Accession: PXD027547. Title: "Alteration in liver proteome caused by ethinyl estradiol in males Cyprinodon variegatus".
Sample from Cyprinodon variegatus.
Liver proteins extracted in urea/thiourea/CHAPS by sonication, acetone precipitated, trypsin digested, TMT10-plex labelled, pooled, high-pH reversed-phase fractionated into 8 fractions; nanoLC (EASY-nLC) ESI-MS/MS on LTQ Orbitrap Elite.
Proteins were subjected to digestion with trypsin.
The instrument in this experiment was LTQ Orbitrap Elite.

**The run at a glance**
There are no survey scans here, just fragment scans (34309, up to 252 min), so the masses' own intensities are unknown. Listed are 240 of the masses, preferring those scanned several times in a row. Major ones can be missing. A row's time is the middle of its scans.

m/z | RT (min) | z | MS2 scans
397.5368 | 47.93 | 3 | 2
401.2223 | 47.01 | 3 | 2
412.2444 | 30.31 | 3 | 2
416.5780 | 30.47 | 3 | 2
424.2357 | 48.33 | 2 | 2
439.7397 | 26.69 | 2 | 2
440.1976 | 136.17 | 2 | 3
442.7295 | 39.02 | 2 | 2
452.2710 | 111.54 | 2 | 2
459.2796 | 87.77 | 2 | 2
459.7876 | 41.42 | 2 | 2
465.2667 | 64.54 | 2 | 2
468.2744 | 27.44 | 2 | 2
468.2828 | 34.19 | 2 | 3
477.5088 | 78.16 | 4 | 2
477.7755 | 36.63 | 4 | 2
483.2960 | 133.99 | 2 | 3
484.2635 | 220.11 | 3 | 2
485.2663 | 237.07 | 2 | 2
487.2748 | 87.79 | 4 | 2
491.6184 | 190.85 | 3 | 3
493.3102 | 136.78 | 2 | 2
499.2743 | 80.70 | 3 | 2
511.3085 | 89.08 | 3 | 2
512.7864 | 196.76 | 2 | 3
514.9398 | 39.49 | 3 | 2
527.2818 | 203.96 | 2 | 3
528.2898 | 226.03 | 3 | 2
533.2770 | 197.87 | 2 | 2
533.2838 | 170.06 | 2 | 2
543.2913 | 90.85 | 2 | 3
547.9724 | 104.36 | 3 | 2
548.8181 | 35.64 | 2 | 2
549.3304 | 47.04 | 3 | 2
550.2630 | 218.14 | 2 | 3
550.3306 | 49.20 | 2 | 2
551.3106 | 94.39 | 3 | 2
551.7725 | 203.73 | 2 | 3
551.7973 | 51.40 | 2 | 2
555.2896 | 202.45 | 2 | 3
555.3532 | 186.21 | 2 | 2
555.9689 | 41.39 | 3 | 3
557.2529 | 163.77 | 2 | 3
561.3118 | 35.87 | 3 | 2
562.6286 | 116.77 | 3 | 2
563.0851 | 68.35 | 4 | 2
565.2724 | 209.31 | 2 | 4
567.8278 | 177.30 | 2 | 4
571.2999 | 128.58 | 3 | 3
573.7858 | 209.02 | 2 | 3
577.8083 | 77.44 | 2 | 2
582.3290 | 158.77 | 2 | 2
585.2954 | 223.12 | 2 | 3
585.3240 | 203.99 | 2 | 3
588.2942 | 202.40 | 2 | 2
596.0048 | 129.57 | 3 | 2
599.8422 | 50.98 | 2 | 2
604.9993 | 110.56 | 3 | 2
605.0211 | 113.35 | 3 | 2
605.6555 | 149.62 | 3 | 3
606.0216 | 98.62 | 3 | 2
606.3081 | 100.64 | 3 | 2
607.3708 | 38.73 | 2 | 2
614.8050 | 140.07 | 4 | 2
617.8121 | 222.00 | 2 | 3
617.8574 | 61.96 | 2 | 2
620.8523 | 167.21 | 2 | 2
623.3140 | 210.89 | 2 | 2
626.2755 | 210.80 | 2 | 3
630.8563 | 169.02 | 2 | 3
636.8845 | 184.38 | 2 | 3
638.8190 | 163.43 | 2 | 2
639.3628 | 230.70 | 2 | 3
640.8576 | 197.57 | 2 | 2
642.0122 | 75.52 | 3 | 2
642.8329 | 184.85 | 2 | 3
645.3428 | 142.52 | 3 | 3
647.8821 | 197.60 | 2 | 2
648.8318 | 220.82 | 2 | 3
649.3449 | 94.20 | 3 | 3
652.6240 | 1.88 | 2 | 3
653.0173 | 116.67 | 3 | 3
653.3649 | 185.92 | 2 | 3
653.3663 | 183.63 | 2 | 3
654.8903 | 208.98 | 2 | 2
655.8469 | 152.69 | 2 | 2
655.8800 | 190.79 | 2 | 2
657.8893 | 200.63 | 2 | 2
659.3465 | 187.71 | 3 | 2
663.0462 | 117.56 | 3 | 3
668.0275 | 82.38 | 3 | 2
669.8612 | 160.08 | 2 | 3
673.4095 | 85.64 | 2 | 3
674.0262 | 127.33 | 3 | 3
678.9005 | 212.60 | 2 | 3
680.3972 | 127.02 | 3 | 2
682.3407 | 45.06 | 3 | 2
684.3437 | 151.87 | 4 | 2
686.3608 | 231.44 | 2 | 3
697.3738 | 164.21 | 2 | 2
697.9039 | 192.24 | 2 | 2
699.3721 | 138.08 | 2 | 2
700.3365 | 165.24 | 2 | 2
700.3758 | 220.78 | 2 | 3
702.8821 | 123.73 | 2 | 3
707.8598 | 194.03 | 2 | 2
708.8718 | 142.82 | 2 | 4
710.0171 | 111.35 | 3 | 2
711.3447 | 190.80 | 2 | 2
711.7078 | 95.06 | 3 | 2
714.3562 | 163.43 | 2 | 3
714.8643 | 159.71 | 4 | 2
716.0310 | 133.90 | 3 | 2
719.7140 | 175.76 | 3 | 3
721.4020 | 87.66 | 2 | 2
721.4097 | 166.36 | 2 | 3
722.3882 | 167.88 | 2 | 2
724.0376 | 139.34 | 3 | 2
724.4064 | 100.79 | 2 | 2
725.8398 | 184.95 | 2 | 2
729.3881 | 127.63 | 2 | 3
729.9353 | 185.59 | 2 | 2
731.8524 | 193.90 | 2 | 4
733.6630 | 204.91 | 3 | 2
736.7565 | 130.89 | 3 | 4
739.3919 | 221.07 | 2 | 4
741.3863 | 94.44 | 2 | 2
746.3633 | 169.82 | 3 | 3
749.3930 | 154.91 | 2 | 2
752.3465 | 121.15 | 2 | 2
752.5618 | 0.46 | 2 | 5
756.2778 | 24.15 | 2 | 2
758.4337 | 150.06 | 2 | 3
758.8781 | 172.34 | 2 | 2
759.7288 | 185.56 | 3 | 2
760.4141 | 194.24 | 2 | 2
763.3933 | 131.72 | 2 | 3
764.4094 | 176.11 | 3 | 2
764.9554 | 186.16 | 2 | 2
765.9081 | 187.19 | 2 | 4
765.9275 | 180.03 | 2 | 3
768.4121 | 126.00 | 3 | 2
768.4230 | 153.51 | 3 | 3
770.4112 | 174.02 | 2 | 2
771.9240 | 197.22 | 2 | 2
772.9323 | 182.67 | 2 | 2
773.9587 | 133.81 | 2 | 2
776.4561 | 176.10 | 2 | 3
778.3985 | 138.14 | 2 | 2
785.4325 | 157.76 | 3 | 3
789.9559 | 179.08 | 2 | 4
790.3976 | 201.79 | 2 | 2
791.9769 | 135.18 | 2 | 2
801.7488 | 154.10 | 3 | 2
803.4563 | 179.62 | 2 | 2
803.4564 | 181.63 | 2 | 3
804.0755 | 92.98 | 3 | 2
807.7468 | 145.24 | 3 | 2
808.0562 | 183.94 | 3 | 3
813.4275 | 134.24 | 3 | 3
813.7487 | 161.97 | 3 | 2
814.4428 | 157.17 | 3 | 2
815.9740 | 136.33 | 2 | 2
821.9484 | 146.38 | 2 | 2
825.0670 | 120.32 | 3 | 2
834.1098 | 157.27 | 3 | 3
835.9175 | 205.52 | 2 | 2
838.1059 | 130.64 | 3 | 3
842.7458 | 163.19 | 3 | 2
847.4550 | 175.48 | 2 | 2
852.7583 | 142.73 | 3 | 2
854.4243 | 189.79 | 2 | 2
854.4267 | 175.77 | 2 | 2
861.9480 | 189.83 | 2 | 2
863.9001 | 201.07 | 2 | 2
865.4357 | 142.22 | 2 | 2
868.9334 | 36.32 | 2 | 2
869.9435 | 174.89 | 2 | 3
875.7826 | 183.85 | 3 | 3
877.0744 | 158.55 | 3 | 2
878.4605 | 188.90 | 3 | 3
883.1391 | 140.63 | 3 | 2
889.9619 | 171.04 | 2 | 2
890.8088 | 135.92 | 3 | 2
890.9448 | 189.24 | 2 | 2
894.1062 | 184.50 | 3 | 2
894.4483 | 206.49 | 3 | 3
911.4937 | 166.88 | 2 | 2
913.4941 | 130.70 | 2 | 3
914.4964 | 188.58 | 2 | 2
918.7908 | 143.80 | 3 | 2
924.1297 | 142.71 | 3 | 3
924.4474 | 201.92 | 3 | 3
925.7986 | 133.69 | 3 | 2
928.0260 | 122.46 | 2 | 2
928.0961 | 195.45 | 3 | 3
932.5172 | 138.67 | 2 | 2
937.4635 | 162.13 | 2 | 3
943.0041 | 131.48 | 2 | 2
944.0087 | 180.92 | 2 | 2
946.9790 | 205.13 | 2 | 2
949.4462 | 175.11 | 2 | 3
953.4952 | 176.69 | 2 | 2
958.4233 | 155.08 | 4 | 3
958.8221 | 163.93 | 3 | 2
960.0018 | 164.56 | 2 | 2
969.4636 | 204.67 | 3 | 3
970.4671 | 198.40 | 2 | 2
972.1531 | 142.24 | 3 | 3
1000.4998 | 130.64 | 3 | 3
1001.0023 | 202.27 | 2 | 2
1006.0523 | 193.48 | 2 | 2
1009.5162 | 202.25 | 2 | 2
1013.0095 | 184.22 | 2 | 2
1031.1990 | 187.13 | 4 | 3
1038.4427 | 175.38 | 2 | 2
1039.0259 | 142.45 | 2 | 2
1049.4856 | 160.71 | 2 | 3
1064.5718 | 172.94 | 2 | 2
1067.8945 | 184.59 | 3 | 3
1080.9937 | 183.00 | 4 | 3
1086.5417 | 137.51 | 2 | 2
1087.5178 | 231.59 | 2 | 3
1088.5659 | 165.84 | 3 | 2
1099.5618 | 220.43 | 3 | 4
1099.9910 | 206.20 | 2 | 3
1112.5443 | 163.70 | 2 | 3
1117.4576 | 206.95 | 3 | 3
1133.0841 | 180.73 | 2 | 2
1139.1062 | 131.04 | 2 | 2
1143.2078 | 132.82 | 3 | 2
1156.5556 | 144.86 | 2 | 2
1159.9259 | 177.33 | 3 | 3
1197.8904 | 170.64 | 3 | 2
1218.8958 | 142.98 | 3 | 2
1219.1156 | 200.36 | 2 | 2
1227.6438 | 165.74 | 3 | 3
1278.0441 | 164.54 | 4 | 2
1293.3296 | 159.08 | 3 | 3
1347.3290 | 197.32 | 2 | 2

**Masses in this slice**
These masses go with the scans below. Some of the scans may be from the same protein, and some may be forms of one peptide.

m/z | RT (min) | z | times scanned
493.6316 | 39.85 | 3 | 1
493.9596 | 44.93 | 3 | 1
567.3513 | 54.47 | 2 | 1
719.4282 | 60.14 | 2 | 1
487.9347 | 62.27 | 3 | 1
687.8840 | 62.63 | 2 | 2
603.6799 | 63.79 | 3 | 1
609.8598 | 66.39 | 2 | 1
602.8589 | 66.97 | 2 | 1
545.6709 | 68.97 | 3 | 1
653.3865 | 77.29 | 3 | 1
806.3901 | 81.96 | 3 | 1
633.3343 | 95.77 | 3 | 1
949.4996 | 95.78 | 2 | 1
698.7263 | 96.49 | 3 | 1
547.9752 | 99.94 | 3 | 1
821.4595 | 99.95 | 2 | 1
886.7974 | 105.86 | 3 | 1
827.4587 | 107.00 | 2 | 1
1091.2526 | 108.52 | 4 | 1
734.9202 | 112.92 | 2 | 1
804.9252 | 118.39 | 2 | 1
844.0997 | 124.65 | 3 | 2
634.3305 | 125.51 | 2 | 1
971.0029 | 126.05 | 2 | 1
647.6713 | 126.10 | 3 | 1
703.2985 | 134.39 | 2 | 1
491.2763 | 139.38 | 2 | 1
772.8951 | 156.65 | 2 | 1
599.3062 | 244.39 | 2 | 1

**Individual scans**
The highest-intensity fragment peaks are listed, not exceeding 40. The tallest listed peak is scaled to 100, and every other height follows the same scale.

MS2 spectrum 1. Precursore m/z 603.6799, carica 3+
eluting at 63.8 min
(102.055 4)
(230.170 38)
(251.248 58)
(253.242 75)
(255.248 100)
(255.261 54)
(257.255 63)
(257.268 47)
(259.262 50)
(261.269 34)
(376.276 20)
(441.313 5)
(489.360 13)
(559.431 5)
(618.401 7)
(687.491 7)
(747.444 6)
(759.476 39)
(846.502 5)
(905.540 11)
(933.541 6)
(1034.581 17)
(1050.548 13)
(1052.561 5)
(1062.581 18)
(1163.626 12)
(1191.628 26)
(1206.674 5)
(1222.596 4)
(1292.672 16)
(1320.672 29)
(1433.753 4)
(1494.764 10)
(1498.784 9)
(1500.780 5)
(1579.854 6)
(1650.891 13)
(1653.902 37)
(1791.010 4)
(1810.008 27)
Fragment assignments: 376.276 y1 +K(+229.16), 489.360 y2 +L, 618.401 y3 +E, 747.444 y4 +E, 1050.548 y7 +SSE, 1222.596 y9 +GD, 759.476 b3 +(+229.16)-K(+229.16)GD, 846.502 b4 +S, 933.541 b5 +S, 1062.581 b6 +E, 1191.628 b7 +E, 1320.672 b8 +E, 1433.753 b9 +L, 559.431 a1, 905.540 a5, 1034.581 a6, 1163.626 a7, 1292.672 a8, 102.055 imm(E), 230.170 whole tag
Suggested sequence: (+229.16)-K(+229.16)GDSSEEELK(+229.16) (prob. 0.99)
Source protein: 60S ribosomal protein L13 (A0A3Q2DCX1)

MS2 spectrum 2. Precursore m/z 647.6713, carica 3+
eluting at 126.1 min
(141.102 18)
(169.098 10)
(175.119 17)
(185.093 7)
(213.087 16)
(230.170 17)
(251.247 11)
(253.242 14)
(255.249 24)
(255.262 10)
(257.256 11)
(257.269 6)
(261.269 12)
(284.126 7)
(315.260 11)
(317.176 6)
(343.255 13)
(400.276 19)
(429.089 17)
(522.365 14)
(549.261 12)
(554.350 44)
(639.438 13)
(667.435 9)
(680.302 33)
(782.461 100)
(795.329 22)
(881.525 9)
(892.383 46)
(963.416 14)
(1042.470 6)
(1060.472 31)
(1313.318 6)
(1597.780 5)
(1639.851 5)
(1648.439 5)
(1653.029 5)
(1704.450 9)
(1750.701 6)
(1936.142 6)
Fragment assignments: 175.119 y1 +R, 549.261 y5, 680.302 y6 +M, 795.329 y7 +D, 892.383 y8 +P, 963.416 y9 +A, 1060.472 y10 +P, 343.255 b1 +(+229.16)-I, 400.276 b2 +G, 554.350 b4 +PG, 667.435 b5 +I, 782.461 b6 +D, 881.525 b7 +V, 1042.470 y10-H2O, 315.260 a1, 639.438 a5, 141.102 internal PA-CO, 169.098 internal PA, 185.093 internal PD-CO, 213.087 internal PD, 284.126 internal APD, 230.170 whole tag
Suggested sequence: (+229.16)-IGPGIDVPAPDMSTGER (prob. 0.99)
Source protein: Glutamate dehydrogenase (A0A3Q2DRA7)

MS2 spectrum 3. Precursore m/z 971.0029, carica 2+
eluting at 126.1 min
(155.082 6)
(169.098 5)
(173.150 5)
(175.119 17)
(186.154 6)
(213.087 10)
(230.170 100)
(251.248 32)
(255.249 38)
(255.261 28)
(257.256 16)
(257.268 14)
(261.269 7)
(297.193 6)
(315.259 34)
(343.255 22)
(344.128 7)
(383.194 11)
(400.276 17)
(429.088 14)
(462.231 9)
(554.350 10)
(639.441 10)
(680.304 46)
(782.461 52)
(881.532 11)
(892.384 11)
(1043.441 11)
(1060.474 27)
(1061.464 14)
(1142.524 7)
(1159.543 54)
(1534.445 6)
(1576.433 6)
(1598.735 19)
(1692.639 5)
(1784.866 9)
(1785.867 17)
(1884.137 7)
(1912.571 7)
The same neutral mass as scan 2, in a different charge state and at about the same time. Recurring here: that scan's b2, b4, b6, b7, y1, y6, y8 and y10.
Fragment assignments: 175.119 y1 +R, 462.231 y4 +TGE, 680.304 y6 +MS, 892.384 y8 +PD, 1060.474 y10 +PA, 1159.543 y11 +V, 343.255 b1 +(+229.16)-I, 400.276 b2 +G, 554.350 b4 +PG, 782.461 b6 +ID, 881.532 b7 +V, 1043.441 y10-NH3, 1142.524 y11-NH3, 315.259 a1, 155.082 internal GP, 169.098 internal PA, 213.087 internal PD, 344.128 internal PDM, 383.194 internal PGID, 230.170 whole tag
Suggested sequence: (+229.16)-IGPGIDVPAPDMSTGER (prob. 0.99)
Source protein: Glutamate dehydrogenase (A0A3Q2DRA7)

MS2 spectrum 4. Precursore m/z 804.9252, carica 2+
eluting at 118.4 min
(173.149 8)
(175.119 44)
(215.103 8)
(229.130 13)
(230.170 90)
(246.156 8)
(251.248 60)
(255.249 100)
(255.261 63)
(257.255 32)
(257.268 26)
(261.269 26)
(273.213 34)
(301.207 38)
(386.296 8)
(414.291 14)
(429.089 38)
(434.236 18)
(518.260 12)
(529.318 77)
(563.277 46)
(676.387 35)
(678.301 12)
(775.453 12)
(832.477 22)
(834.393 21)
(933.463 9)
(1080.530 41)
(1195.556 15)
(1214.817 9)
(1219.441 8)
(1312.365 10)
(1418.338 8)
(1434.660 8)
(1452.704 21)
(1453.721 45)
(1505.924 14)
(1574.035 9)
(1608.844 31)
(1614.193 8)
Fragment assignments: 175.119 y1 +R, 246.156 y2 +A, 434.236 y4 +ST, 563.277 y5 +E, 678.301 y6 +D, 834.393 y8 +GV, 933.463 y9 +V, 1080.530 y10 +F, 1195.556 y11 +D, 301.207 b1 +(+229.16)-A, 414.291 b2 +I, 529.318 b3 +D, 676.387 b4 +F, 775.453 b5 +V, 832.477 b6 +G, 229.130 y2-NH3, 273.213 a1, 386.296 a2, 1608.844 prec, 215.103 internal VD, 230.170 whole tag
Suggested sequence: (+229.16)-AIDFVGVDESTAR (prob. 0.99)
Source protein: Glutamine amidotransferase-like class 1 domain-containing protein 1 (A0A3Q2CLX3)

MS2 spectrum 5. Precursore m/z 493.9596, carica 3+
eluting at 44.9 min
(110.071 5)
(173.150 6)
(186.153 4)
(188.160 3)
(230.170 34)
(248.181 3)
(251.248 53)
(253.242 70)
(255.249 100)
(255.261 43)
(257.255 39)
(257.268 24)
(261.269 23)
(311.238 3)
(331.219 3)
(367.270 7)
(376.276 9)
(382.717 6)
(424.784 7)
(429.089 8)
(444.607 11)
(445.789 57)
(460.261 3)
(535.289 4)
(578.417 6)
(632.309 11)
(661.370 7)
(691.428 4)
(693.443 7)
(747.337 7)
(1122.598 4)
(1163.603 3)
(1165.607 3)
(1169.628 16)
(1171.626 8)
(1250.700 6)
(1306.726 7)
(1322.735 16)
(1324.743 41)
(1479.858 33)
Fragment assignments: 376.276 y1 +K(+229.16), 367.270 y2²⁺ +K(+229.16), 424.784 y3²⁺ +D, 331.219 b1 +(+229.16)-T, 460.261 b2 +E, 632.309 b4 +GN(+0.98), 747.337 b5 +D, 1479.858 prec, 230.170 whole tag
Suggested sequence: (+229.16)-TEGN(+0.98)DK(+229.16)K(+229.16) (prob. 0.85)
Source protein: Tyrosine 3-monooxygenase/tryptophan 5-monooxygenase activation protein beta (A0A3Q2D2A7)

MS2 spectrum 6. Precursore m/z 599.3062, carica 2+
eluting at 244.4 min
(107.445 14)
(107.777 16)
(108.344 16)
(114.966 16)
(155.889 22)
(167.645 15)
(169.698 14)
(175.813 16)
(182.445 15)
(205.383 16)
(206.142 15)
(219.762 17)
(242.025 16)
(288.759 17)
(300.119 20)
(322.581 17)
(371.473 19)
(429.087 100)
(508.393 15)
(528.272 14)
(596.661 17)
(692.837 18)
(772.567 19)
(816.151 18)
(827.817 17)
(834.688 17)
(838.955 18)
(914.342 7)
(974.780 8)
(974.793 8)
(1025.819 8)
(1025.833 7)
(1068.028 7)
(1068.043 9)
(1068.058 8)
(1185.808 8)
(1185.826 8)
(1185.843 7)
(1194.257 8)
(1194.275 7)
Fragment assignments: no ion series assigned
Suggested sequence: unidentified

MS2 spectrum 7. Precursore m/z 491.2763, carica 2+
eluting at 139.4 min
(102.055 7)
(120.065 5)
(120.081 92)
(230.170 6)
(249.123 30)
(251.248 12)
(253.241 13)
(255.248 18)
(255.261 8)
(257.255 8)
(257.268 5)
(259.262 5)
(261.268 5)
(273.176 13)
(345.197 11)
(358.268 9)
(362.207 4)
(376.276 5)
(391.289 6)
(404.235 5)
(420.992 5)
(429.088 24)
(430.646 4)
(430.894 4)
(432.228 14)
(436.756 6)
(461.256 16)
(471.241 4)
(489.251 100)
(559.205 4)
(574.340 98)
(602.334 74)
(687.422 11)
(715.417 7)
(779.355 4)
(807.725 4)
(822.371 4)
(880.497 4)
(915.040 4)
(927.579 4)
Fragment assignments: 120.065 y1 +T, 345.197 b1 +(+229.16)-D, 432.228 b2 +S, 489.251 b3 +G, 602.334 b4 +L, 715.417 b5 +I, 102.055 y1-H2O, 249.123 y2-H2O, 362.207 y3-H2O, 471.241 b3-H2O, 404.235 a2, 461.256 a3, 574.340 a4, 687.422 a5, 120.081 imm(F), 230.170 whole tag
Suggested sequence: (+229.16)-DSGLIFT (prob. 0.98)
Source protein: Glutamate dehydrogenase (A0A3Q2DRA7)

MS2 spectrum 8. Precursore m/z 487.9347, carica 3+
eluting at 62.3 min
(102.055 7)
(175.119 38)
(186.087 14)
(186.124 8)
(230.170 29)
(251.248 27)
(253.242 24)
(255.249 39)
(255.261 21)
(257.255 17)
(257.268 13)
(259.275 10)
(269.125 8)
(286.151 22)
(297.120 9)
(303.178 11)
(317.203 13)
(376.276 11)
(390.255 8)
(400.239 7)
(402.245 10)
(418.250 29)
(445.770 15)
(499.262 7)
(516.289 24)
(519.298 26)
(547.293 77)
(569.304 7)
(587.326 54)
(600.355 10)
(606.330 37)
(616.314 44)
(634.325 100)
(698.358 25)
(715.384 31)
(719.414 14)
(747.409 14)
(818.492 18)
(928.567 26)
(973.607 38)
Fragment assignments: 175.119 y1 +R, 303.178 y2 +Q, 402.245 y3 +V, 516.289 y4 +N, 587.326 y5 +A, 715.384 y6 +Q, 317.203 b1 +(+229.16)-S, 418.250 b2 +T, 547.293 b3 +E, 634.325 b4 +S, 747.409 b5 +L, 286.151 y2-NH3, 499.262 y4-NH3, 698.358 y6-NH3, 400.239 b2-H2O, 616.314 b4-H2O, 390.255 a2, 519.298 a3, 606.330 a4, 719.414 a5, 186.087 internal AN, 102.055 imm(E), 230.170 whole tag
Suggested sequence: (+229.16)-STESLQANVQR (prob. 0.99)
Source protein: 60S ribosomal protein L13 (A0A3Q2DCX1)

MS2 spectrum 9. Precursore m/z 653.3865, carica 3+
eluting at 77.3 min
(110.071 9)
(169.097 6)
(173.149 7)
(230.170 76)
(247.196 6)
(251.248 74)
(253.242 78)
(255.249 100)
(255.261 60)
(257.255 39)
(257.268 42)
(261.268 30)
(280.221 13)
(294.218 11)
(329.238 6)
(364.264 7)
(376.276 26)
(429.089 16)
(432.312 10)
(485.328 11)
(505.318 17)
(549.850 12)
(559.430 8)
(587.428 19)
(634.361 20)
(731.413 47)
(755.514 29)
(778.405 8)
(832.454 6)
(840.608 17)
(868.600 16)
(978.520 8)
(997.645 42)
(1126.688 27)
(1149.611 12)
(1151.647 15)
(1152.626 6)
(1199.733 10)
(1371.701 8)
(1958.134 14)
Fragment assignments: 376.276 y1 +K(+229.16), 505.318 y2 +E, 634.361 y3 +E, 731.413 y4 +P, 832.454 y5 +T, 587.428 b1 +(+229.16)-K(+229.16), 294.218 b1²⁺, 755.514 b3 +PA, 868.600 b4 +L, 997.645 b5 +E, 1126.688 b6 +E, 559.430 a1, 840.608 a4, 1958.134 prec, 230.170 whole tag
Suggested sequence: (+229.16)-K(+229.16)PALEETPEEK(+229.16) (prob. 0.99)
Source protein: Coiled-coil domain containing 12 (A0A3Q2CUL6)

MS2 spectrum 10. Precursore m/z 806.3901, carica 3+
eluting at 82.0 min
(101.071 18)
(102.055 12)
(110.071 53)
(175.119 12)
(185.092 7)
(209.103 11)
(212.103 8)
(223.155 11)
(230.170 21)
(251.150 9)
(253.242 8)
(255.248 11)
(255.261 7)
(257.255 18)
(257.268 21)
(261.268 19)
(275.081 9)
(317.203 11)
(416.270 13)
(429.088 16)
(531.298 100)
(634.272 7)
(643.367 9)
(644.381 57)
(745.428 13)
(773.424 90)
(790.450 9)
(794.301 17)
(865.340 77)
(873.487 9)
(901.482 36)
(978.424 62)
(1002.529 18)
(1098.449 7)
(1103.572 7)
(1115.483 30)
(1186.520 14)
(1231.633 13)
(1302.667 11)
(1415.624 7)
Fragment assignments: 175.119 y1 +R, 634.272 y5, 794.301 y6 +C(+57.02), 865.340 y7 +A, 978.424 y8 +L, 1115.483 y9 +H, 1186.520 y10 +A, 1415.624 y12 +TQ, 317.203 b1 +(+229.16)-S, 416.270 b2 +V, 531.298 b3 +D, 644.381 b4 +L, 773.424 b5 +E, 901.482 b6 +Q, 1002.529 b7 +T, 1103.572 b8 +T, 1231.633 b9 +Q, 1302.667 b10 +A, 1098.449 y9-NH3, 745.428 a5, 873.487 a6, 209.103 internal AH, 223.155 internal HL-CO, 251.150 internal HL, 275.081 internal C(+57.02)N, 101.071 imm(Q), 102.055 imm(E), 110.071 imm(H), 230.170 whole tag
Suggested sequence: (+229.16)-SVDLEQTTQAHLAC(+57.02)NC(+57.02)NAR (prob. 0.99)
Source protein: VWFD domain-containing protein (A0A3Q2DQU0)

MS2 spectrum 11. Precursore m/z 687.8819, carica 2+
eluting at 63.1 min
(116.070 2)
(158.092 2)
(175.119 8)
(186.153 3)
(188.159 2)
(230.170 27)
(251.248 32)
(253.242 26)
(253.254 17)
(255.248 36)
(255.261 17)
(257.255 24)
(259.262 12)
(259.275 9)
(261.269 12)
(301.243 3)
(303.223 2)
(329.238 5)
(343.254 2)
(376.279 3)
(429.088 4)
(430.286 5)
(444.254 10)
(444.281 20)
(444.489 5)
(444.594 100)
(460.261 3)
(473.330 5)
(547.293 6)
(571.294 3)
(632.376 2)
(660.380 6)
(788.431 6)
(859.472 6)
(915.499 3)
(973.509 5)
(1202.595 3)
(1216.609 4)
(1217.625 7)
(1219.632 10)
Against scan 8, this peptide measures about 87.03 Da lighter. Recurring here: that scan's y1. Moved by the same mass: that scan's b3 to 460.261 (b2 here), b4 to 547.293 (b3 here), b5 to 660.380 (b4 here).
Fragment assignments: 175.119 y1 +R, 915.499 y8, 460.261 b2 +(+229.16)-TE, 547.293 b3 +S, 660.380 b4 +L, 788.431 b5 +Q, 859.472 b6 +A, 973.509 b7 +N, 158.092 y1-NH3, 303.223 a1, 230.170 whole tag
Suggested sequence: (+229.16)-TESLQANVQR (prob. 0.90)
Source protein: 60S ribosomal protein L13 (A0A3Q2DCX1)

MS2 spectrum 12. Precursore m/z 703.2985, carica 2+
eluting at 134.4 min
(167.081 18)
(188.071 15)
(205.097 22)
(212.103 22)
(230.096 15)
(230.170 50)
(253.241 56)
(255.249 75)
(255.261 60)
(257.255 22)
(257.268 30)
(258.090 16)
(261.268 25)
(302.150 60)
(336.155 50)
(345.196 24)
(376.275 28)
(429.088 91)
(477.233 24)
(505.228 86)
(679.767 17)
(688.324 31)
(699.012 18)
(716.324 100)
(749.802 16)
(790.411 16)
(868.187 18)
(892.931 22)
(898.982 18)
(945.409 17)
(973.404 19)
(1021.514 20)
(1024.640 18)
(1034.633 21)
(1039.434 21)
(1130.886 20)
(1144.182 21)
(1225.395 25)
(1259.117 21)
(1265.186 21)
Fragment assignments: 205.097 y1 +W, 302.150 y2 +P, 345.196 b1 +(+229.16)-D, 505.228 b2 +C(+57.02), 716.324 b4 +PN, 973.404 b6 +PC(+57.02), 477.233 a2, 688.324 a4, 945.409 a6, 230.170 whole tag
Suggested sequence: (+229.16)-DC(+57.02)PNPC(+57.02)MPW (prob. 0.99)
Source protein: Acid ceramidase (A0A3Q2FQP6)

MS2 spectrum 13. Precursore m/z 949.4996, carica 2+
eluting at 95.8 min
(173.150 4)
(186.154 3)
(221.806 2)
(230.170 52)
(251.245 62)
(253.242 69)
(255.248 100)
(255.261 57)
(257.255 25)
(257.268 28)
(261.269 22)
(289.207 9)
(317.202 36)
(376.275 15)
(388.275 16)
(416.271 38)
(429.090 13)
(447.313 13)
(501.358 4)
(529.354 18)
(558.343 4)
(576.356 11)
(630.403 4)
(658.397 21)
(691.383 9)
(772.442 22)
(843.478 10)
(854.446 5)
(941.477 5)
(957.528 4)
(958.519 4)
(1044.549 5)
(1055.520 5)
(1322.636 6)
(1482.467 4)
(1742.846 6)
Fragment assignments: 376.275 y1 +K(+229.16), 447.313 y2 +A, 576.356 y3 +E, 691.383 y4 +D, 854.446 y5 +Y, 941.477 y6 +S, 1055.520 y7 +N, 317.202 b1 +(+229.16)-S, 416.271 b2 +V, 529.354 b3 +L, 658.397 b4 +E, 772.442 b5 +N, 843.478 b6 +A, 957.528 b7 +N, 1044.549 b8 +S, 1322.636 b10 +YD, 558.343 y3-H2O, 289.207 a1, 388.275 a2, 501.358 a3, 630.403 a4, 230.170 whole tag
Suggested sequence: (+229.16)-SVLENANSYDEAK(+229.16) (prob. 0.99)
Source protein: Acid ceramidase (A0A3Q2FQP6)

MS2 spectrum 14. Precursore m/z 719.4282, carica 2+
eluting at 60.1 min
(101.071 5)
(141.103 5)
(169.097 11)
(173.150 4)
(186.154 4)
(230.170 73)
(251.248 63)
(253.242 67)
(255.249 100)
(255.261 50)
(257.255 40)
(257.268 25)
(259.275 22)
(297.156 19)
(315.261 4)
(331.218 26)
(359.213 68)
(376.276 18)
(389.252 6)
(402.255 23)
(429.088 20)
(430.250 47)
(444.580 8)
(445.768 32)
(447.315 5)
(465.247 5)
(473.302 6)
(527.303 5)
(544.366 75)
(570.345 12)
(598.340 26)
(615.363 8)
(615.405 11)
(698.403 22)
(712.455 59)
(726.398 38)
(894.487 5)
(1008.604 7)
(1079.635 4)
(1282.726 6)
Fragment assignments: 376.276 y1 +K(+229.16), 447.315 y2 +A, 544.366 y3 +P, 615.405 y4 +A, 712.455 y5 +P, 1008.604 y8 +PAQ, 1079.635 y9 +A, 359.213 b1 +(+229.16)-E, 430.250 b2 +A, 527.303 b3 +P, 598.340 b4 +A, 726.398 b5 +Q, 894.487 b7 +PA, 331.218 a1, 402.255 a2, 570.345 a4, 698.403 a5, 141.103 internal AP-CO, 169.097 internal AP, 297.156 internal PAQ, 465.247 internal PAQPA, 101.071 imm(Q), 230.170 whole tag
Suggested sequence: (+229.16)-EAPAQPAPAK(+229.16) (prob. 0.99)
Source protein: Splicing factor 3A subunit 2 (A0A3Q2EHK1)

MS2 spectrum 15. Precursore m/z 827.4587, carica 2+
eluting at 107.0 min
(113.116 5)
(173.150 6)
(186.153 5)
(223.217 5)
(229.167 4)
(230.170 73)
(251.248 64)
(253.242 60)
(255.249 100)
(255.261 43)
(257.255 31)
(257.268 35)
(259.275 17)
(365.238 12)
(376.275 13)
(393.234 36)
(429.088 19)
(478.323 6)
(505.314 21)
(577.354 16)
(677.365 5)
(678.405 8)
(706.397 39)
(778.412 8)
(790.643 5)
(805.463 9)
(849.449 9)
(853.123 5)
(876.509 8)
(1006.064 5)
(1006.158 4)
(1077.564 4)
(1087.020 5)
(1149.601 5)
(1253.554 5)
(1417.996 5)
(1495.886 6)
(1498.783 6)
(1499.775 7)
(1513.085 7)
Fragment assignments: 376.275 y1 +K(+229.16), 677.365 y4 +GED, 778.412 y5 +T, 849.449 y6 +A, 1077.564 y8 +EV, 393.234 b1 +(+229.16)-Y, 577.354 b3 +LA, 706.397 b4 +E, 805.463 b5 +V, 876.509 b6 +A, 365.238 a1, 478.323 a2, 678.405 a4, 230.170 whole tag
Suggested sequence: (+229.16)-YLAEVATGEDK(+229.16) (prob. 0.75); or (+229.16)-YLAEVATGDEK(+229.16) (prob. 0.20)
The peaks leave doubt about the order of one residue pair.
Source protein: a variant or close relative of Tyrosine 3-monooxygenase/tryptophan 5-monooxygenase activation protein beta (A0A3Q2D2A7), if the peptide is right

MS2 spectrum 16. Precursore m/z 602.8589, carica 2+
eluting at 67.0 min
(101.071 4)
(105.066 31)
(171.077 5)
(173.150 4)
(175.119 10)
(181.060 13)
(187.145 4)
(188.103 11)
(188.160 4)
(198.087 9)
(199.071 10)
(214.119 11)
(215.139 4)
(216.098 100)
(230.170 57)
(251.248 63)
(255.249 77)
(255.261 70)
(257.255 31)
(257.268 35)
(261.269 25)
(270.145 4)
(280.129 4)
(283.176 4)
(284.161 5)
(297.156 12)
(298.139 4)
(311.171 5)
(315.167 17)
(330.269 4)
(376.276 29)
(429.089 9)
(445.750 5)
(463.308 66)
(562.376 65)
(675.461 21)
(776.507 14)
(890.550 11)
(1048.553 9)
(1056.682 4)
Fragment assignments: 376.276 y1 +K(+229.16), 463.308 y2 +S, 562.376 y3 +V, 675.461 y4 +I, 776.507 y5 +T, 890.550 y6 +N, 216.098 b2 +SQ, 315.167 b3 +V, 198.087 b2-H2O, 199.071 b2-NH3, 297.156 b3-H2O, 298.139 b3-NH3, 188.103 a2, 187.145 internal TI-CO, 214.119 internal VN, 215.139 internal TI, 101.071 imm(Q), 230.170 whole tag
Suggested sequence: SQVNTIVSK(+229.16) (prob. 0.99)
Source protein: Zgc:110843 (A0A3Q2DCZ6)

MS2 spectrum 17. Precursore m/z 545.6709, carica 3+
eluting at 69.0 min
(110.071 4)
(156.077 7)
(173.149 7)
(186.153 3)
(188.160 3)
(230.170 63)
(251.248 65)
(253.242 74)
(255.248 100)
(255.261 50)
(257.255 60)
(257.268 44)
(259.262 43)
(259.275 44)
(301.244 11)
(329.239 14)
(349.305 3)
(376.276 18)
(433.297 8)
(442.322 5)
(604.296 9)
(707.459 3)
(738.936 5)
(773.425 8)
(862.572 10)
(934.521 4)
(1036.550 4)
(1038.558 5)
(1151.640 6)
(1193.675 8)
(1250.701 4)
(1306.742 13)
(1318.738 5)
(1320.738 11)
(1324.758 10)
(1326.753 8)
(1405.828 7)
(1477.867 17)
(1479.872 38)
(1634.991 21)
Fragment assignments: 376.276 y1 +K(+229.16), 862.572 y3 +EK(+229.16), 1193.675 y6 +SED, 329.239 b1 +(+229.16)-V, 442.322 b2 +I, 773.425 b5 +SED, 301.244 a1, 1634.991 prec, 230.170 whole tag
Suggested sequence: (+229.16)-VISEDEK(+229.16)K(+229.16) (prob. 0.90)
Source protein: 60S ribosomal protein L13 (A0A3Q2DCX1)

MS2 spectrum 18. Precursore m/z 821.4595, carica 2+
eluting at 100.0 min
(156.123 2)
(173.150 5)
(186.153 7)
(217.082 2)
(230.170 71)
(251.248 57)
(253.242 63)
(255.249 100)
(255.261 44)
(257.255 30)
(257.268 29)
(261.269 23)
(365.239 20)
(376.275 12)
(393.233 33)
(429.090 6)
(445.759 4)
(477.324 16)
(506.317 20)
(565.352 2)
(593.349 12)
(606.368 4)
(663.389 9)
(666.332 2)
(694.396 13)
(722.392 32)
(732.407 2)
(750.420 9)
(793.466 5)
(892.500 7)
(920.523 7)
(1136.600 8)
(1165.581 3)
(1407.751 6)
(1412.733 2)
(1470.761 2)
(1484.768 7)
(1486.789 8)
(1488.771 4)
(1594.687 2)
Fragment assignments: 376.275 y1 +K(+229.16), 477.324 y2 +T, 606.368 y3 +E, 663.389 y4 +G, 750.420 y5 +S, 920.523 y7 +VA, 1136.600 y9 +SE, 393.233 b1 +(+229.16)-Y, 506.317 b2 +L, 593.349 b3 +S, 722.392 b4 +E, 892.500 b6 +VA, 732.407 y5-H2O, 365.239 a1, 565.352 a3, 694.396 a4, 230.170 whole tag
Suggested sequence: (+229.16)-YLSEVASGETK(+229.16) (prob. 0.99)
Source protein: Tyrosine 3-monooxygenase/tryptophan 5-monooxygenase activation protein beta (A0A3Q2D2A7)

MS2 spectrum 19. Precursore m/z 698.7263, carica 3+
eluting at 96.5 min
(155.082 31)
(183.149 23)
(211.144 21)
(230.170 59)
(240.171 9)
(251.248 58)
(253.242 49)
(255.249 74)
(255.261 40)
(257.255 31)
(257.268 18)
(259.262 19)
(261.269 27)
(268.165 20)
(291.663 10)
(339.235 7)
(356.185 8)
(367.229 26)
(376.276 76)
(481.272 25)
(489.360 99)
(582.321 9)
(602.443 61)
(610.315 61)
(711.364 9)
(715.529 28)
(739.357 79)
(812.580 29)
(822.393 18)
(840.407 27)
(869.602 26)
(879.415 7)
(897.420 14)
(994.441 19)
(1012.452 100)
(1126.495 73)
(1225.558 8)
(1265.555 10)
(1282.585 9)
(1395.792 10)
Fragment assignments: 376.276 y1 +K(+229.16), 489.360 y2 +I, 602.443 y3 +I, 715.529 y4 +L, 812.580 y5 +P, 869.602 y6 +G, 367.229 b1 +(+229.16)-H, 481.272 b2 +N, 610.315 b3 +E, 739.357 b4 +E, 840.407 b5 +T, 897.420 b6 +G, 1012.452 b7 +D, 1126.495 b8 +N, 1225.558 b9 +V, 1282.585 b10 +G, 822.393 b5-H2O, 879.415 b6-H2O, 994.441 b7-H2O, 1265.555 b10-NH3, 339.235 a1, 582.321 a3, 711.364 a4, 155.082 internal GP, 183.149 internal PL-CO, 211.144 internal PL, 268.165 internal GPL, 230.170 whole tag
Suggested sequence: (+229.16)-HNEETGDNVGPLIIK(+229.16) (prob. 0.99)
Source protein: Zgc:110843 (A0A3Q2DCZ6)

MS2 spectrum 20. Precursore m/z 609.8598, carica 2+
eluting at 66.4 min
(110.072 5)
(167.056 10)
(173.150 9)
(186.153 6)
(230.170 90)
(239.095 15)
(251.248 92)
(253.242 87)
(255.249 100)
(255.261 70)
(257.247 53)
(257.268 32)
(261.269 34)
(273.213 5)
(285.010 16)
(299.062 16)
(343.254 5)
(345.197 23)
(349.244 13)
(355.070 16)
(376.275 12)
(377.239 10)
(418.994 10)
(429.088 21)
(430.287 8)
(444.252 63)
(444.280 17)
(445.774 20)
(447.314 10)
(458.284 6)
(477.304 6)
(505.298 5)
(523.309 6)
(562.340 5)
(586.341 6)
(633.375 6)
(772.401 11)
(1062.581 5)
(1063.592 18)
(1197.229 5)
Fragment assignments: 376.275 y1 +K(+229.16), 447.314 y2 +A, 562.340 y3 +D, 633.375 y4 +A, 345.197 b1 +(+229.16)-D, 458.284 b2 +I, 586.341 b3 +Q, 772.401 b5 +AD, 430.287 a2, 230.170 whole tag
Suggested sequence: (+229.16)-DIQADAK(+229.16) (prob. 0.90)
Source protein: Potassium channel tetramerisation domain containing 12.2 (A0A3Q2E7B7)

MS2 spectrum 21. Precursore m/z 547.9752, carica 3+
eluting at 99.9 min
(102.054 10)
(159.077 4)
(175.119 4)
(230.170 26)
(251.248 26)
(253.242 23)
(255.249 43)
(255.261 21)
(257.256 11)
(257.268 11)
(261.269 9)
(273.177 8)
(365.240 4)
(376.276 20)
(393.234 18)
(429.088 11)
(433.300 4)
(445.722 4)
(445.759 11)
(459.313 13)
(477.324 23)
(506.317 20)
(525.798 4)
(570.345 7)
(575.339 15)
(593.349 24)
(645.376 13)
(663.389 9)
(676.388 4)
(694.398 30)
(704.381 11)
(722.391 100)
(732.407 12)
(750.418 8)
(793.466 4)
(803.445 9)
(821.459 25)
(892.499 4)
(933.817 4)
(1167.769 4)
Same neutral mass as scan 18, in a different charge state and at about the same time. Recurring here: that scan's b2, b3, b4, b6, y1, y2, y4 and y5.
Fragment assignments: 376.276 y1 +K(+229.16), 477.324 y2 +T, 663.389 y4 +GE, 750.418 y5 +S, 393.234 b1 +(+229.16)-Y, 506.317 b2 +L, 593.349 b3 +S, 722.391 b4 +E, 821.459 b5 +V, 892.499 b6 +A, 459.313 y2-H2O, 645.376 y4-H2O, 732.407 y5-H2O, 575.339 b3-H2O, 704.381 b4-H2O, 803.445 b5-H2O, 365.240 a1, 694.398 a4, 793.466 a5, 159.077 internal AS, 102.054 imm(E), 230.170 whole tag
Suggested sequence: (+229.16)-YLSEVASGETK(+229.16) (prob. 0.99)
Source protein: Tyrosine 3-monooxygenase/tryptophan 5-monooxygenase activation protein beta (A0A3Q2D2A7)

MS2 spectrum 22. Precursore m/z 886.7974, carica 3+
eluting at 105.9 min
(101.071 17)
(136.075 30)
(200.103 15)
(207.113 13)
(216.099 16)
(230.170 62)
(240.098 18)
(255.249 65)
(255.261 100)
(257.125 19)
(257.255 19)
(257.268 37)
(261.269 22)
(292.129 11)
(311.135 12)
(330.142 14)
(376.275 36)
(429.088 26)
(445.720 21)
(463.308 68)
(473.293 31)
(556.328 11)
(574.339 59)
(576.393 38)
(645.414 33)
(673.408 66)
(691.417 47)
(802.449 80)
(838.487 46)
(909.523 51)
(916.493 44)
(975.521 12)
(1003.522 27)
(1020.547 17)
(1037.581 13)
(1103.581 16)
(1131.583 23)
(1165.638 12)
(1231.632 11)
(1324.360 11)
Fragment assignments: 376.275 y1 +K(+229.16), 463.308 y2 +S, 576.393 y3 +I, 691.417 y4 +D, 838.487 y5 +F, 909.523 y6 +A, 1037.581 y7 +Q, 1165.638 y8 +Q, 473.293 b2 +K(+229.16)D, 574.339 b3 +T, 673.408 b4 +V, 802.449 b5 +E, 916.493 b6 +N, 1003.522 b7 +S, 1131.583 b8 +Q, 1020.547 y7-NH3, 556.328 b3-H2O, 645.414 a4, 200.103 internal QA, 216.099 internal SQ, 257.125 internal QQ, 292.129 internal YQ, 330.142 internal NSQ, 101.071 imm(Q), 136.075 imm(Y), 230.170 whole tag
Suggested sequence: K(+229.16)DTVENSQQAYQQAFDISK(+229.16) (prob. 0.99)
Source protein: Tyrosine 3-monooxygenase/tryptophan 5-monooxygenase activation protein beta (A0A3Q2D2A7)

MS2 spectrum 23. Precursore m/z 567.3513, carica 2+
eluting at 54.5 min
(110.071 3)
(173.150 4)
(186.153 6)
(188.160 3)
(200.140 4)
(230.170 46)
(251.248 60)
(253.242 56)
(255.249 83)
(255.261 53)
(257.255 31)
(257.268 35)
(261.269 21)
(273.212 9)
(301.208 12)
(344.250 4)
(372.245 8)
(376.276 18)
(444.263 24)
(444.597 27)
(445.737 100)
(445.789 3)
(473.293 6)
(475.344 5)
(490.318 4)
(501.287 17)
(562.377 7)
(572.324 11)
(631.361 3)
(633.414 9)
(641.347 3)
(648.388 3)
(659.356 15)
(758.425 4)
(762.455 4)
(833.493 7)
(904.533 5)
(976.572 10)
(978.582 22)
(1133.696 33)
Fragment assignments: 376.276 y1 +K(+229.16), 475.344 y2 +V, 562.377 y3 +S, 633.414 y4 +A, 762.455 y5 +E, 833.493 y6 +A, 301.208 b1 +(+229.16)-A, 372.245 b2 +A, 501.287 b3 +E, 572.324 b4 +A, 659.356 b5 +S, 758.425 b6 +V, 641.347 b5-H2O, 273.212 a1, 344.250 a2, 473.293 a3, 631.361 a5, 1133.696 prec, 230.170 whole tag
Suggested sequence: (+229.16)-AAEASVK(+229.16) (prob. 0.99)
Source protein: ATP synthase F1 subunit epsilon (A0A3Q2G902)

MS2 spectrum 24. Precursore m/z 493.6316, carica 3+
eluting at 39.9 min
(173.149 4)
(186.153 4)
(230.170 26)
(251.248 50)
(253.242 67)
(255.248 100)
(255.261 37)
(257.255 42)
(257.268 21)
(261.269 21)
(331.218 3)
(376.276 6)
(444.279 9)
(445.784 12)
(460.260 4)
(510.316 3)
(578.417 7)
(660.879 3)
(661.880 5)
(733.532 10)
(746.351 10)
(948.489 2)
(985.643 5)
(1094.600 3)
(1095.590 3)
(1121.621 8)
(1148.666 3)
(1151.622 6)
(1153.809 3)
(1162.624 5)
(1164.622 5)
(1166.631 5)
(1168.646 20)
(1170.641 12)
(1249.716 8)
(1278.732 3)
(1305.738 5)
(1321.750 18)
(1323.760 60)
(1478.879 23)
Relative to scan 5, this peptide measures about 0.98 Da lighter. Recurring here: that scan's b1, b2 and y1. Moved by the same mass: scan 5's b5 to 746.351.
Fragment assignments: 376.276 y1 +K(+229.16), 733.532 y2 +K(+229.16), 510.316 y5²⁺ +GND, 1148.666 y6 +E, 331.218 b1 +(+229.16)-T, 460.260 b2 +E, 746.351 b5 +GND, 1478.879 prec, 230.170 whole tag
Suggested sequence: (+229.16)-TEGNDK(+229.16)K(+229.16) (prob. 0.90)
Source protein: Tyrosine 3-monooxygenase/tryptophan 5-monooxygenase activation protein beta (A0A3Q2D2A7)

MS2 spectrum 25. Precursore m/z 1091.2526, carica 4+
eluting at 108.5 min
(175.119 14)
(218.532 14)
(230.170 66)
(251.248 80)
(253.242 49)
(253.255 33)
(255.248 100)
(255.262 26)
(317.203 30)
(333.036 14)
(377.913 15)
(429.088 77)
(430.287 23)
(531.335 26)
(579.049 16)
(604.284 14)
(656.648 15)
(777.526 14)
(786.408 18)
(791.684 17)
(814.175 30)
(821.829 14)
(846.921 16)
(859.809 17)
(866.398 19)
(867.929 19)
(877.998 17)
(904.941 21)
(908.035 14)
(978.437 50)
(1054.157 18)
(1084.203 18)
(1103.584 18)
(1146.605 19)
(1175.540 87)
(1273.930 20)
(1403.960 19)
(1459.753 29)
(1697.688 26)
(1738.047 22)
Fragment assignments: 175.119 y1 +R, 1175.540 y10, 846.921 y12²⁺ +C(+57.02)K(+229.16), 317.203 b1 +(+229.16)-S, 430.287 b2 +I, 531.335 b3 +T, 230.170 whole tag
Suggested sequence: (+229.16)-SITLTGPADC(+57.02)DRPDETFSSC(+57.02)DDC(+57.02)K(+229.16)PGTIC(+57.02)QESQR (prob. 0.60)
Source protein: Complement component C7 (A0A3Q2E5W8), if the peptide is right

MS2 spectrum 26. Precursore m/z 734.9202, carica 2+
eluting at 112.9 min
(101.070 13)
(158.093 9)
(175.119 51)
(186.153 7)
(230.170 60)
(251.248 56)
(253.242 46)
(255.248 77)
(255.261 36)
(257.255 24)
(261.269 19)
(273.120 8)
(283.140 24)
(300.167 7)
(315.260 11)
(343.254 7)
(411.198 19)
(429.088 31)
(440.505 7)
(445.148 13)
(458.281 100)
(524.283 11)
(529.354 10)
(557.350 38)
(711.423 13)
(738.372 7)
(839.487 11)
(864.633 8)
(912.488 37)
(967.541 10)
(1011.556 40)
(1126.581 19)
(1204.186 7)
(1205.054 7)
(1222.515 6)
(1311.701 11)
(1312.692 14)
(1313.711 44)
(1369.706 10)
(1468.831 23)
Fragment assignments: 175.119 y1 +R, 912.488 y8, 1011.556 y9 +V, 1126.581 y10 +D, 343.254 b1 +(+229.16)-L, 458.281 b2 +D, 557.350 b3 +V, 711.423 b5 +PG, 839.487 b6 +Q, 967.541 b7 +Q, 158.093 y1-NH3, 273.120 y2-NH3, 315.260 a1, 529.354 a3, 1468.831 prec, 283.140 internal PGQ, 411.198 internal PGQQ, 524.283 internal PGQQL, 101.070 imm(Q), 230.170 whole tag
Suggested sequence: (+229.16)-LDVPGQQLVDR (prob. 0.99)
Source protein: Uncharacterized protein (A0A3Q2DER1)

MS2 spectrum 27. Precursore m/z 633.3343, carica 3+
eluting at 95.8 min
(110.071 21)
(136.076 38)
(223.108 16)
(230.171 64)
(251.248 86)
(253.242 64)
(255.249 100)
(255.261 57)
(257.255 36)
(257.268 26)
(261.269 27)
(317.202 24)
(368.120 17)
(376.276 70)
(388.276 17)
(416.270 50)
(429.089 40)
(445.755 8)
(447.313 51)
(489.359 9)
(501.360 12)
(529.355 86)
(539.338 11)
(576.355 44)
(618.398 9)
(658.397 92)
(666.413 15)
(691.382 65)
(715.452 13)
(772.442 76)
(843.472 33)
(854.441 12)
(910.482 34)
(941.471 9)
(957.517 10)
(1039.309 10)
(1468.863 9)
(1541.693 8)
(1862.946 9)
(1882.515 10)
Same neutral mass as scan 13, in a different charge state and at about the same time. Shared peaks include that scan's b6, b7, y1, y2, y3, y4, y5 and y6.
Fragment assignments: 376.276 y1 +K(+229.16), 447.313 y2 +A, 576.355 y3 +E, 691.382 y4 +D, 854.441 y5 +Y, 941.471 y6 +S, 317.202 b1 +(+229.16)-S, 416.270 b2 +V, 529.355 b3 +L, 658.397 b4 +E, 772.442 b5 +N, 843.472 b6 +A, 957.517 b7 +N, 388.276 a2, 501.360 a3, 136.076 imm(Y), 230.171 whole tag
Suggested sequence: (+229.16)-SVLENANSYDEAK(+229.16) (prob. 0.99)
Source protein: Acid ceramidase (A0A3Q2FQP6)

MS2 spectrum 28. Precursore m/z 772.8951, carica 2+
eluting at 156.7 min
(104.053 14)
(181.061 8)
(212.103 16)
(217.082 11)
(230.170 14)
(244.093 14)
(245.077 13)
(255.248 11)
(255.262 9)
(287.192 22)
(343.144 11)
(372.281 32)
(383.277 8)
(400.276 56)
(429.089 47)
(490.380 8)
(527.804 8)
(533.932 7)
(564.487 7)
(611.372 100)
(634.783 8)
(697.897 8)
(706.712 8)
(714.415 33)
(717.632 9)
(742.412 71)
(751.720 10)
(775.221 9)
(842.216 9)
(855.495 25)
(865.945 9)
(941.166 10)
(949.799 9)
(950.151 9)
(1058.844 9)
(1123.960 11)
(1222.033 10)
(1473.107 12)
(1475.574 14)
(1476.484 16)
Fragment assignments: 287.192 b1 +(+229.16)-G, 400.276 b2 +I, 611.372 b4 +PN, 742.412 b5 +M, 855.495 b6 +L, 372.281 a2, 714.415 a5, 212.103 internal PN, 217.082 internal ED-CO, 244.093 internal NE, 245.077 internal ED, 343.144 internal PNM, 104.053 imm(M), 230.170 whole tag
Suggested sequence: (+229.16)-GIPNMLLNEDEA (prob. 0.60)
Source protein: Multifunctional methyltransferase subunit TRM112-like protein (A0A3Q2DU95), if the peptide is right

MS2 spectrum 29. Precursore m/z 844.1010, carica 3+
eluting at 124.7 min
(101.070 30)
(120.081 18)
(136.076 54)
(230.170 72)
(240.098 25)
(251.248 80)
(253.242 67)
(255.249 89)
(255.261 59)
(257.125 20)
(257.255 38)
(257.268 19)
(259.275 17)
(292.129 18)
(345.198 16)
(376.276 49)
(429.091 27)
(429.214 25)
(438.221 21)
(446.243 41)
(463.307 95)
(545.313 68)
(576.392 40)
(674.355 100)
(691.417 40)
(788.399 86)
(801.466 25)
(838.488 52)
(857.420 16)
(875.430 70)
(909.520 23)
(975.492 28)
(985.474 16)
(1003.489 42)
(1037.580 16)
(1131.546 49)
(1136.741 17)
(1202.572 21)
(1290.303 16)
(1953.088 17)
Relative to scan 22, the neutral mass is about 128.09 Da lighter. The peaks in common include that scan's y1, y2, y3, y4, y5, y6 and y7. Shifted by that mass: scan 22's b2 to 345.198 (b1 here), b3 to 446.243 (b2 here), b4 to 545.313 (b3 here), b5 to 674.355 (b4 here), b6 to 788.399 (b5 here).
Fragment assignments: 376.276 y1 +K(+229.16), 463.307 y2 +S, 576.392 y3 +I, 691.417 y4 +D, 838.488 y5 +F, 909.520 y6 +A, 1037.580 y7 +Q, 345.198 b1 +(+229.16)-D, 446.243 b2 +T, 545.313 b3 +V, 674.355 b4 +E, 788.399 b5 +N, 875.430 b6 +S, 1003.489 b7 +Q, 1131.546 b8 +Q, 857.420 b6-H2O, 985.474 b7-H2O, 975.492 a7, 257.125 internal QQ, 292.129 internal YQ, 101.070 imm(Q), 120.081 imm(F), 136.076 imm(Y), 230.170 whole tag
Suggested sequence: (+229.16)-DTVENSQQAYQQAFDISK(+229.16) (prob. 0.99)
Source protein: Tyrosine 3-monooxygenase/tryptophan 5-monooxygenase activation protein beta (A0A3Q2D2A7)

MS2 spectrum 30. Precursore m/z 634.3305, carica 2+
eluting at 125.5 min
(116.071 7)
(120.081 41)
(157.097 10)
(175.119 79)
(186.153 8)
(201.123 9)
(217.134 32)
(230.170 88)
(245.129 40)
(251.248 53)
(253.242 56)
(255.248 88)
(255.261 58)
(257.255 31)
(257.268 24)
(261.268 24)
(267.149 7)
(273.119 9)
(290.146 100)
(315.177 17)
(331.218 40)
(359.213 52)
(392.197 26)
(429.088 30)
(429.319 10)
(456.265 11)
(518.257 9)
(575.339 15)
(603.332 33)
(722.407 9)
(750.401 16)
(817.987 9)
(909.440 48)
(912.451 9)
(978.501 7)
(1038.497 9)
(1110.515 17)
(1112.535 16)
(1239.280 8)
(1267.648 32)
Fragment assignments: 175.119 y1 +R, 290.146 y2 +D, 518.257 y4 +LD, 909.440 y7 +PFF, 359.213 b1 +(+229.16)-E, 456.265 b2 +P, 603.332 b3 +F, 750.401 b4 +F, 978.501 b6 +LD, 273.119 y2-NH3, 331.218 a1, 575.339 a3, 722.407 a4, 1267.648 prec, 392.197 internal PFF, 120.081 imm(F), 230.170 whole tag
Suggested sequence: (+229.16)-EPFFLDDR (prob. 0.99)
Source protein: Acid ceramidase (A0A3Q2FQP6)

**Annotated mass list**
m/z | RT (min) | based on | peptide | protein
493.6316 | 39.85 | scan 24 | (+229.16)-TEGNDK(+229.16)K(+229.16) | Tyrosine 3-monooxygenase/tryptophan 5-monooxygenase activation protein beta (A0A3Q2D2A7)
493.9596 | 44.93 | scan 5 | (+229.16)-TEGN(+0.98)DK(+229.16)K(+229.16) | Tyrosine 3-monooxygenase/tryptophan 5-monooxygenase activation protein beta (A0A3Q2D2A7)
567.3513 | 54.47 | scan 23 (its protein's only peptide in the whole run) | (+229.16)-AAEASVK(+229.16) | ATP synthase F1 subunit epsilon (A0A3Q2G902) (rests on one peptide)
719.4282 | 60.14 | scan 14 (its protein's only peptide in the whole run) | (+229.16)-EAPAQPAPAK(+229.16) | Splicing factor 3A subunit 2 (A0A3Q2EHK1) (rests on one peptide)
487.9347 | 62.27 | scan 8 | (+229.16)-STESLQANVQR | 60S ribosomal protein L13 (A0A3Q2DCX1)
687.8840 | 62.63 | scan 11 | (+229.16)-TESLQANVQR | 60S ribosomal protein L13 (A0A3Q2DCX1)
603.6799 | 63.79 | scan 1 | (+229.16)-K(+229.16)GDSSEEELK(+229.16) | 60S ribosomal protein L13 (A0A3Q2DCX1)
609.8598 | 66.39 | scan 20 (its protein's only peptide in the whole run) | (+229.16)-DIQADAK(+229.16) | Potassium channel tetramerisation domain containing 12.2 (A0A3Q2E7B7) (rests on one peptide)
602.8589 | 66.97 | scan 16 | SQVNTIVSK(+229.16) | Zgc:110843 (A0A3Q2DCZ6)
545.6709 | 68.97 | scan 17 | (+229.16)-VISEDEK(+229.16)K(+229.16) | 60S ribosomal protein L13 (A0A3Q2DCX1)
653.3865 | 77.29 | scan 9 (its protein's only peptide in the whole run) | (+229.16)-K(+229.16)PALEETPEEK(+229.16) | Coiled-coil domain containing 12 (A0A3Q2CUL6) (rests on one peptide)
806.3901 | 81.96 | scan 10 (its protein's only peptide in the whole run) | (+229.16)-SVDLEQTTQAHLAC(+57.02)NC(+57.02)NAR | VWFD domain-containing protein (A0A3Q2DQU0) (rests on one peptide)
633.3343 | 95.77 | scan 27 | (+229.16)-SVLENANSYDEAK(+229.16) | Acid ceramidase (A0A3Q2FQP6)
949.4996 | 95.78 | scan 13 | (+229.16)-SVLENANSYDEAK(+229.16) | Acid ceramidase (A0A3Q2FQP6)
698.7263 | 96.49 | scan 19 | (+229.16)-HNEETGDNVGPLIIK(+229.16) | Zgc:110843 (A0A3Q2DCZ6)
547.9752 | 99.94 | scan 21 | (+229.16)-YLSEVASGETK(+229.16) | Tyrosine 3-monooxygenase/tryptophan 5-monooxygenase activation protein beta (A0A3Q2D2A7)
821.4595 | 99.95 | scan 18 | (+229.16)-YLSEVASGETK(+229.16) | Tyrosine 3-monooxygenase/tryptophan 5-monooxygenase activation protein beta (A0A3Q2D2A7)
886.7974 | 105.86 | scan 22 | K(+229.16)DTVENSQQAYQQAFDISK(+229.16) | Tyrosine 3-monooxygenase/tryptophan 5-monooxygenase activation protein beta (A0A3Q2D2A7)
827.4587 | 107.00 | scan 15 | (+229.16)-YLAEVATGEDK(+229.16) (uncertain) | a variant or close relative of Tyrosine 3-monooxygenase/tryptophan 5-monooxygenase activation protein beta (A0A3Q2D2A7), if the peptide is right
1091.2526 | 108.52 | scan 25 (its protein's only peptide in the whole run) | (+229.16)-SITLTGPADC(+57.02)DRPDETFSSC(+57.02)DDC(+57.02)K(+229.16)PGTIC(+57.02)QESQR (uncertain) | Complement component C7 (A0A3Q2E5W8), if the peptide is right (rests on one peptide)
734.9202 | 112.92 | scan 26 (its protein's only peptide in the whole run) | (+229.16)-LDVPGQQLVDR | Uncharacterized protein (A0A3Q2DER1) (rests on one peptide)
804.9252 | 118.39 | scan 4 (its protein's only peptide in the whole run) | (+229.16)-AIDFVGVDESTAR | Glutamine amidotransferase-like class 1 domain-containing protein 1 (A0A3Q2CLX3) (rests on one peptide)
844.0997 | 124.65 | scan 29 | (+229.16)-DTVENSQQAYQQAFDISK(+229.16) | Tyrosine 3-monooxygenase/tryptophan 5-monooxygenase activation protein beta (A0A3Q2D2A7)
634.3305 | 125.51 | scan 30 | (+229.16)-EPFFLDDR | Acid ceramidase (A0A3Q2FQP6)
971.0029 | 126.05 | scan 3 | (+229.16)-IGPGIDVPAPDMSTGER | Glutamate dehydrogenase (A0A3Q2DRA7)
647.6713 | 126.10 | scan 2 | (+229.16)-IGPGIDVPAPDMSTGER | Glutamate dehydrogenase (A0A3Q2DRA7)
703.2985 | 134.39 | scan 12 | (+229.16)-DC(+57.02)PNPC(+57.02)MPW | Acid ceramidase (A0A3Q2FQP6)
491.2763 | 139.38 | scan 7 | (+229.16)-DSGLIFT | Glutamate dehydrogenase (A0A3Q2DRA7)
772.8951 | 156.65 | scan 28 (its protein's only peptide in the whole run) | (+229.16)-GIPNMLLNEDEA (uncertain) | Multifunctional methyltransferase subunit TRM112-like protein (A0A3Q2DU95), if the peptide is right (rests on one peptide)
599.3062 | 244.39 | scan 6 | unknown | -

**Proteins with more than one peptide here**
- Scans 1, 8, 11 and 17: 4 peptides of 60S ribosomal protein L13 (A0A3Q2DCX1). These scans cover residues 106-116, 136-145 and 168-175 of its 211 residues.
- Scans 2, 3 and 7: 2 peptides of Glutamate dehydrogenase (A0A3Q2DRA7). These scans cover residues 196-212 and 533-539 of its 539 residues.
- Scans 5, 18, 21, 22, 24 and 29: 4 peptides of Tyrosine 3-monooxygenase/tryptophan 5-monooxygenase activation protein beta (A0A3Q2D2A7). These scans cover residues 69-75 and 128-157 of its 244 residues. Scan 15 may belong here too.
- Scans 12, 13, 27 and 30: 3 peptides of Acid ceramidase (A0A3Q2FQP6). These scans cover residues 196-208, 265-272 and 326-334 of its 334 residues.
- Scans 16 and 19: 2 peptides of Zgc:110843 (A0A3Q2DCZ6). These scans cover residues 45-53 and 92-106 of its 110 residues.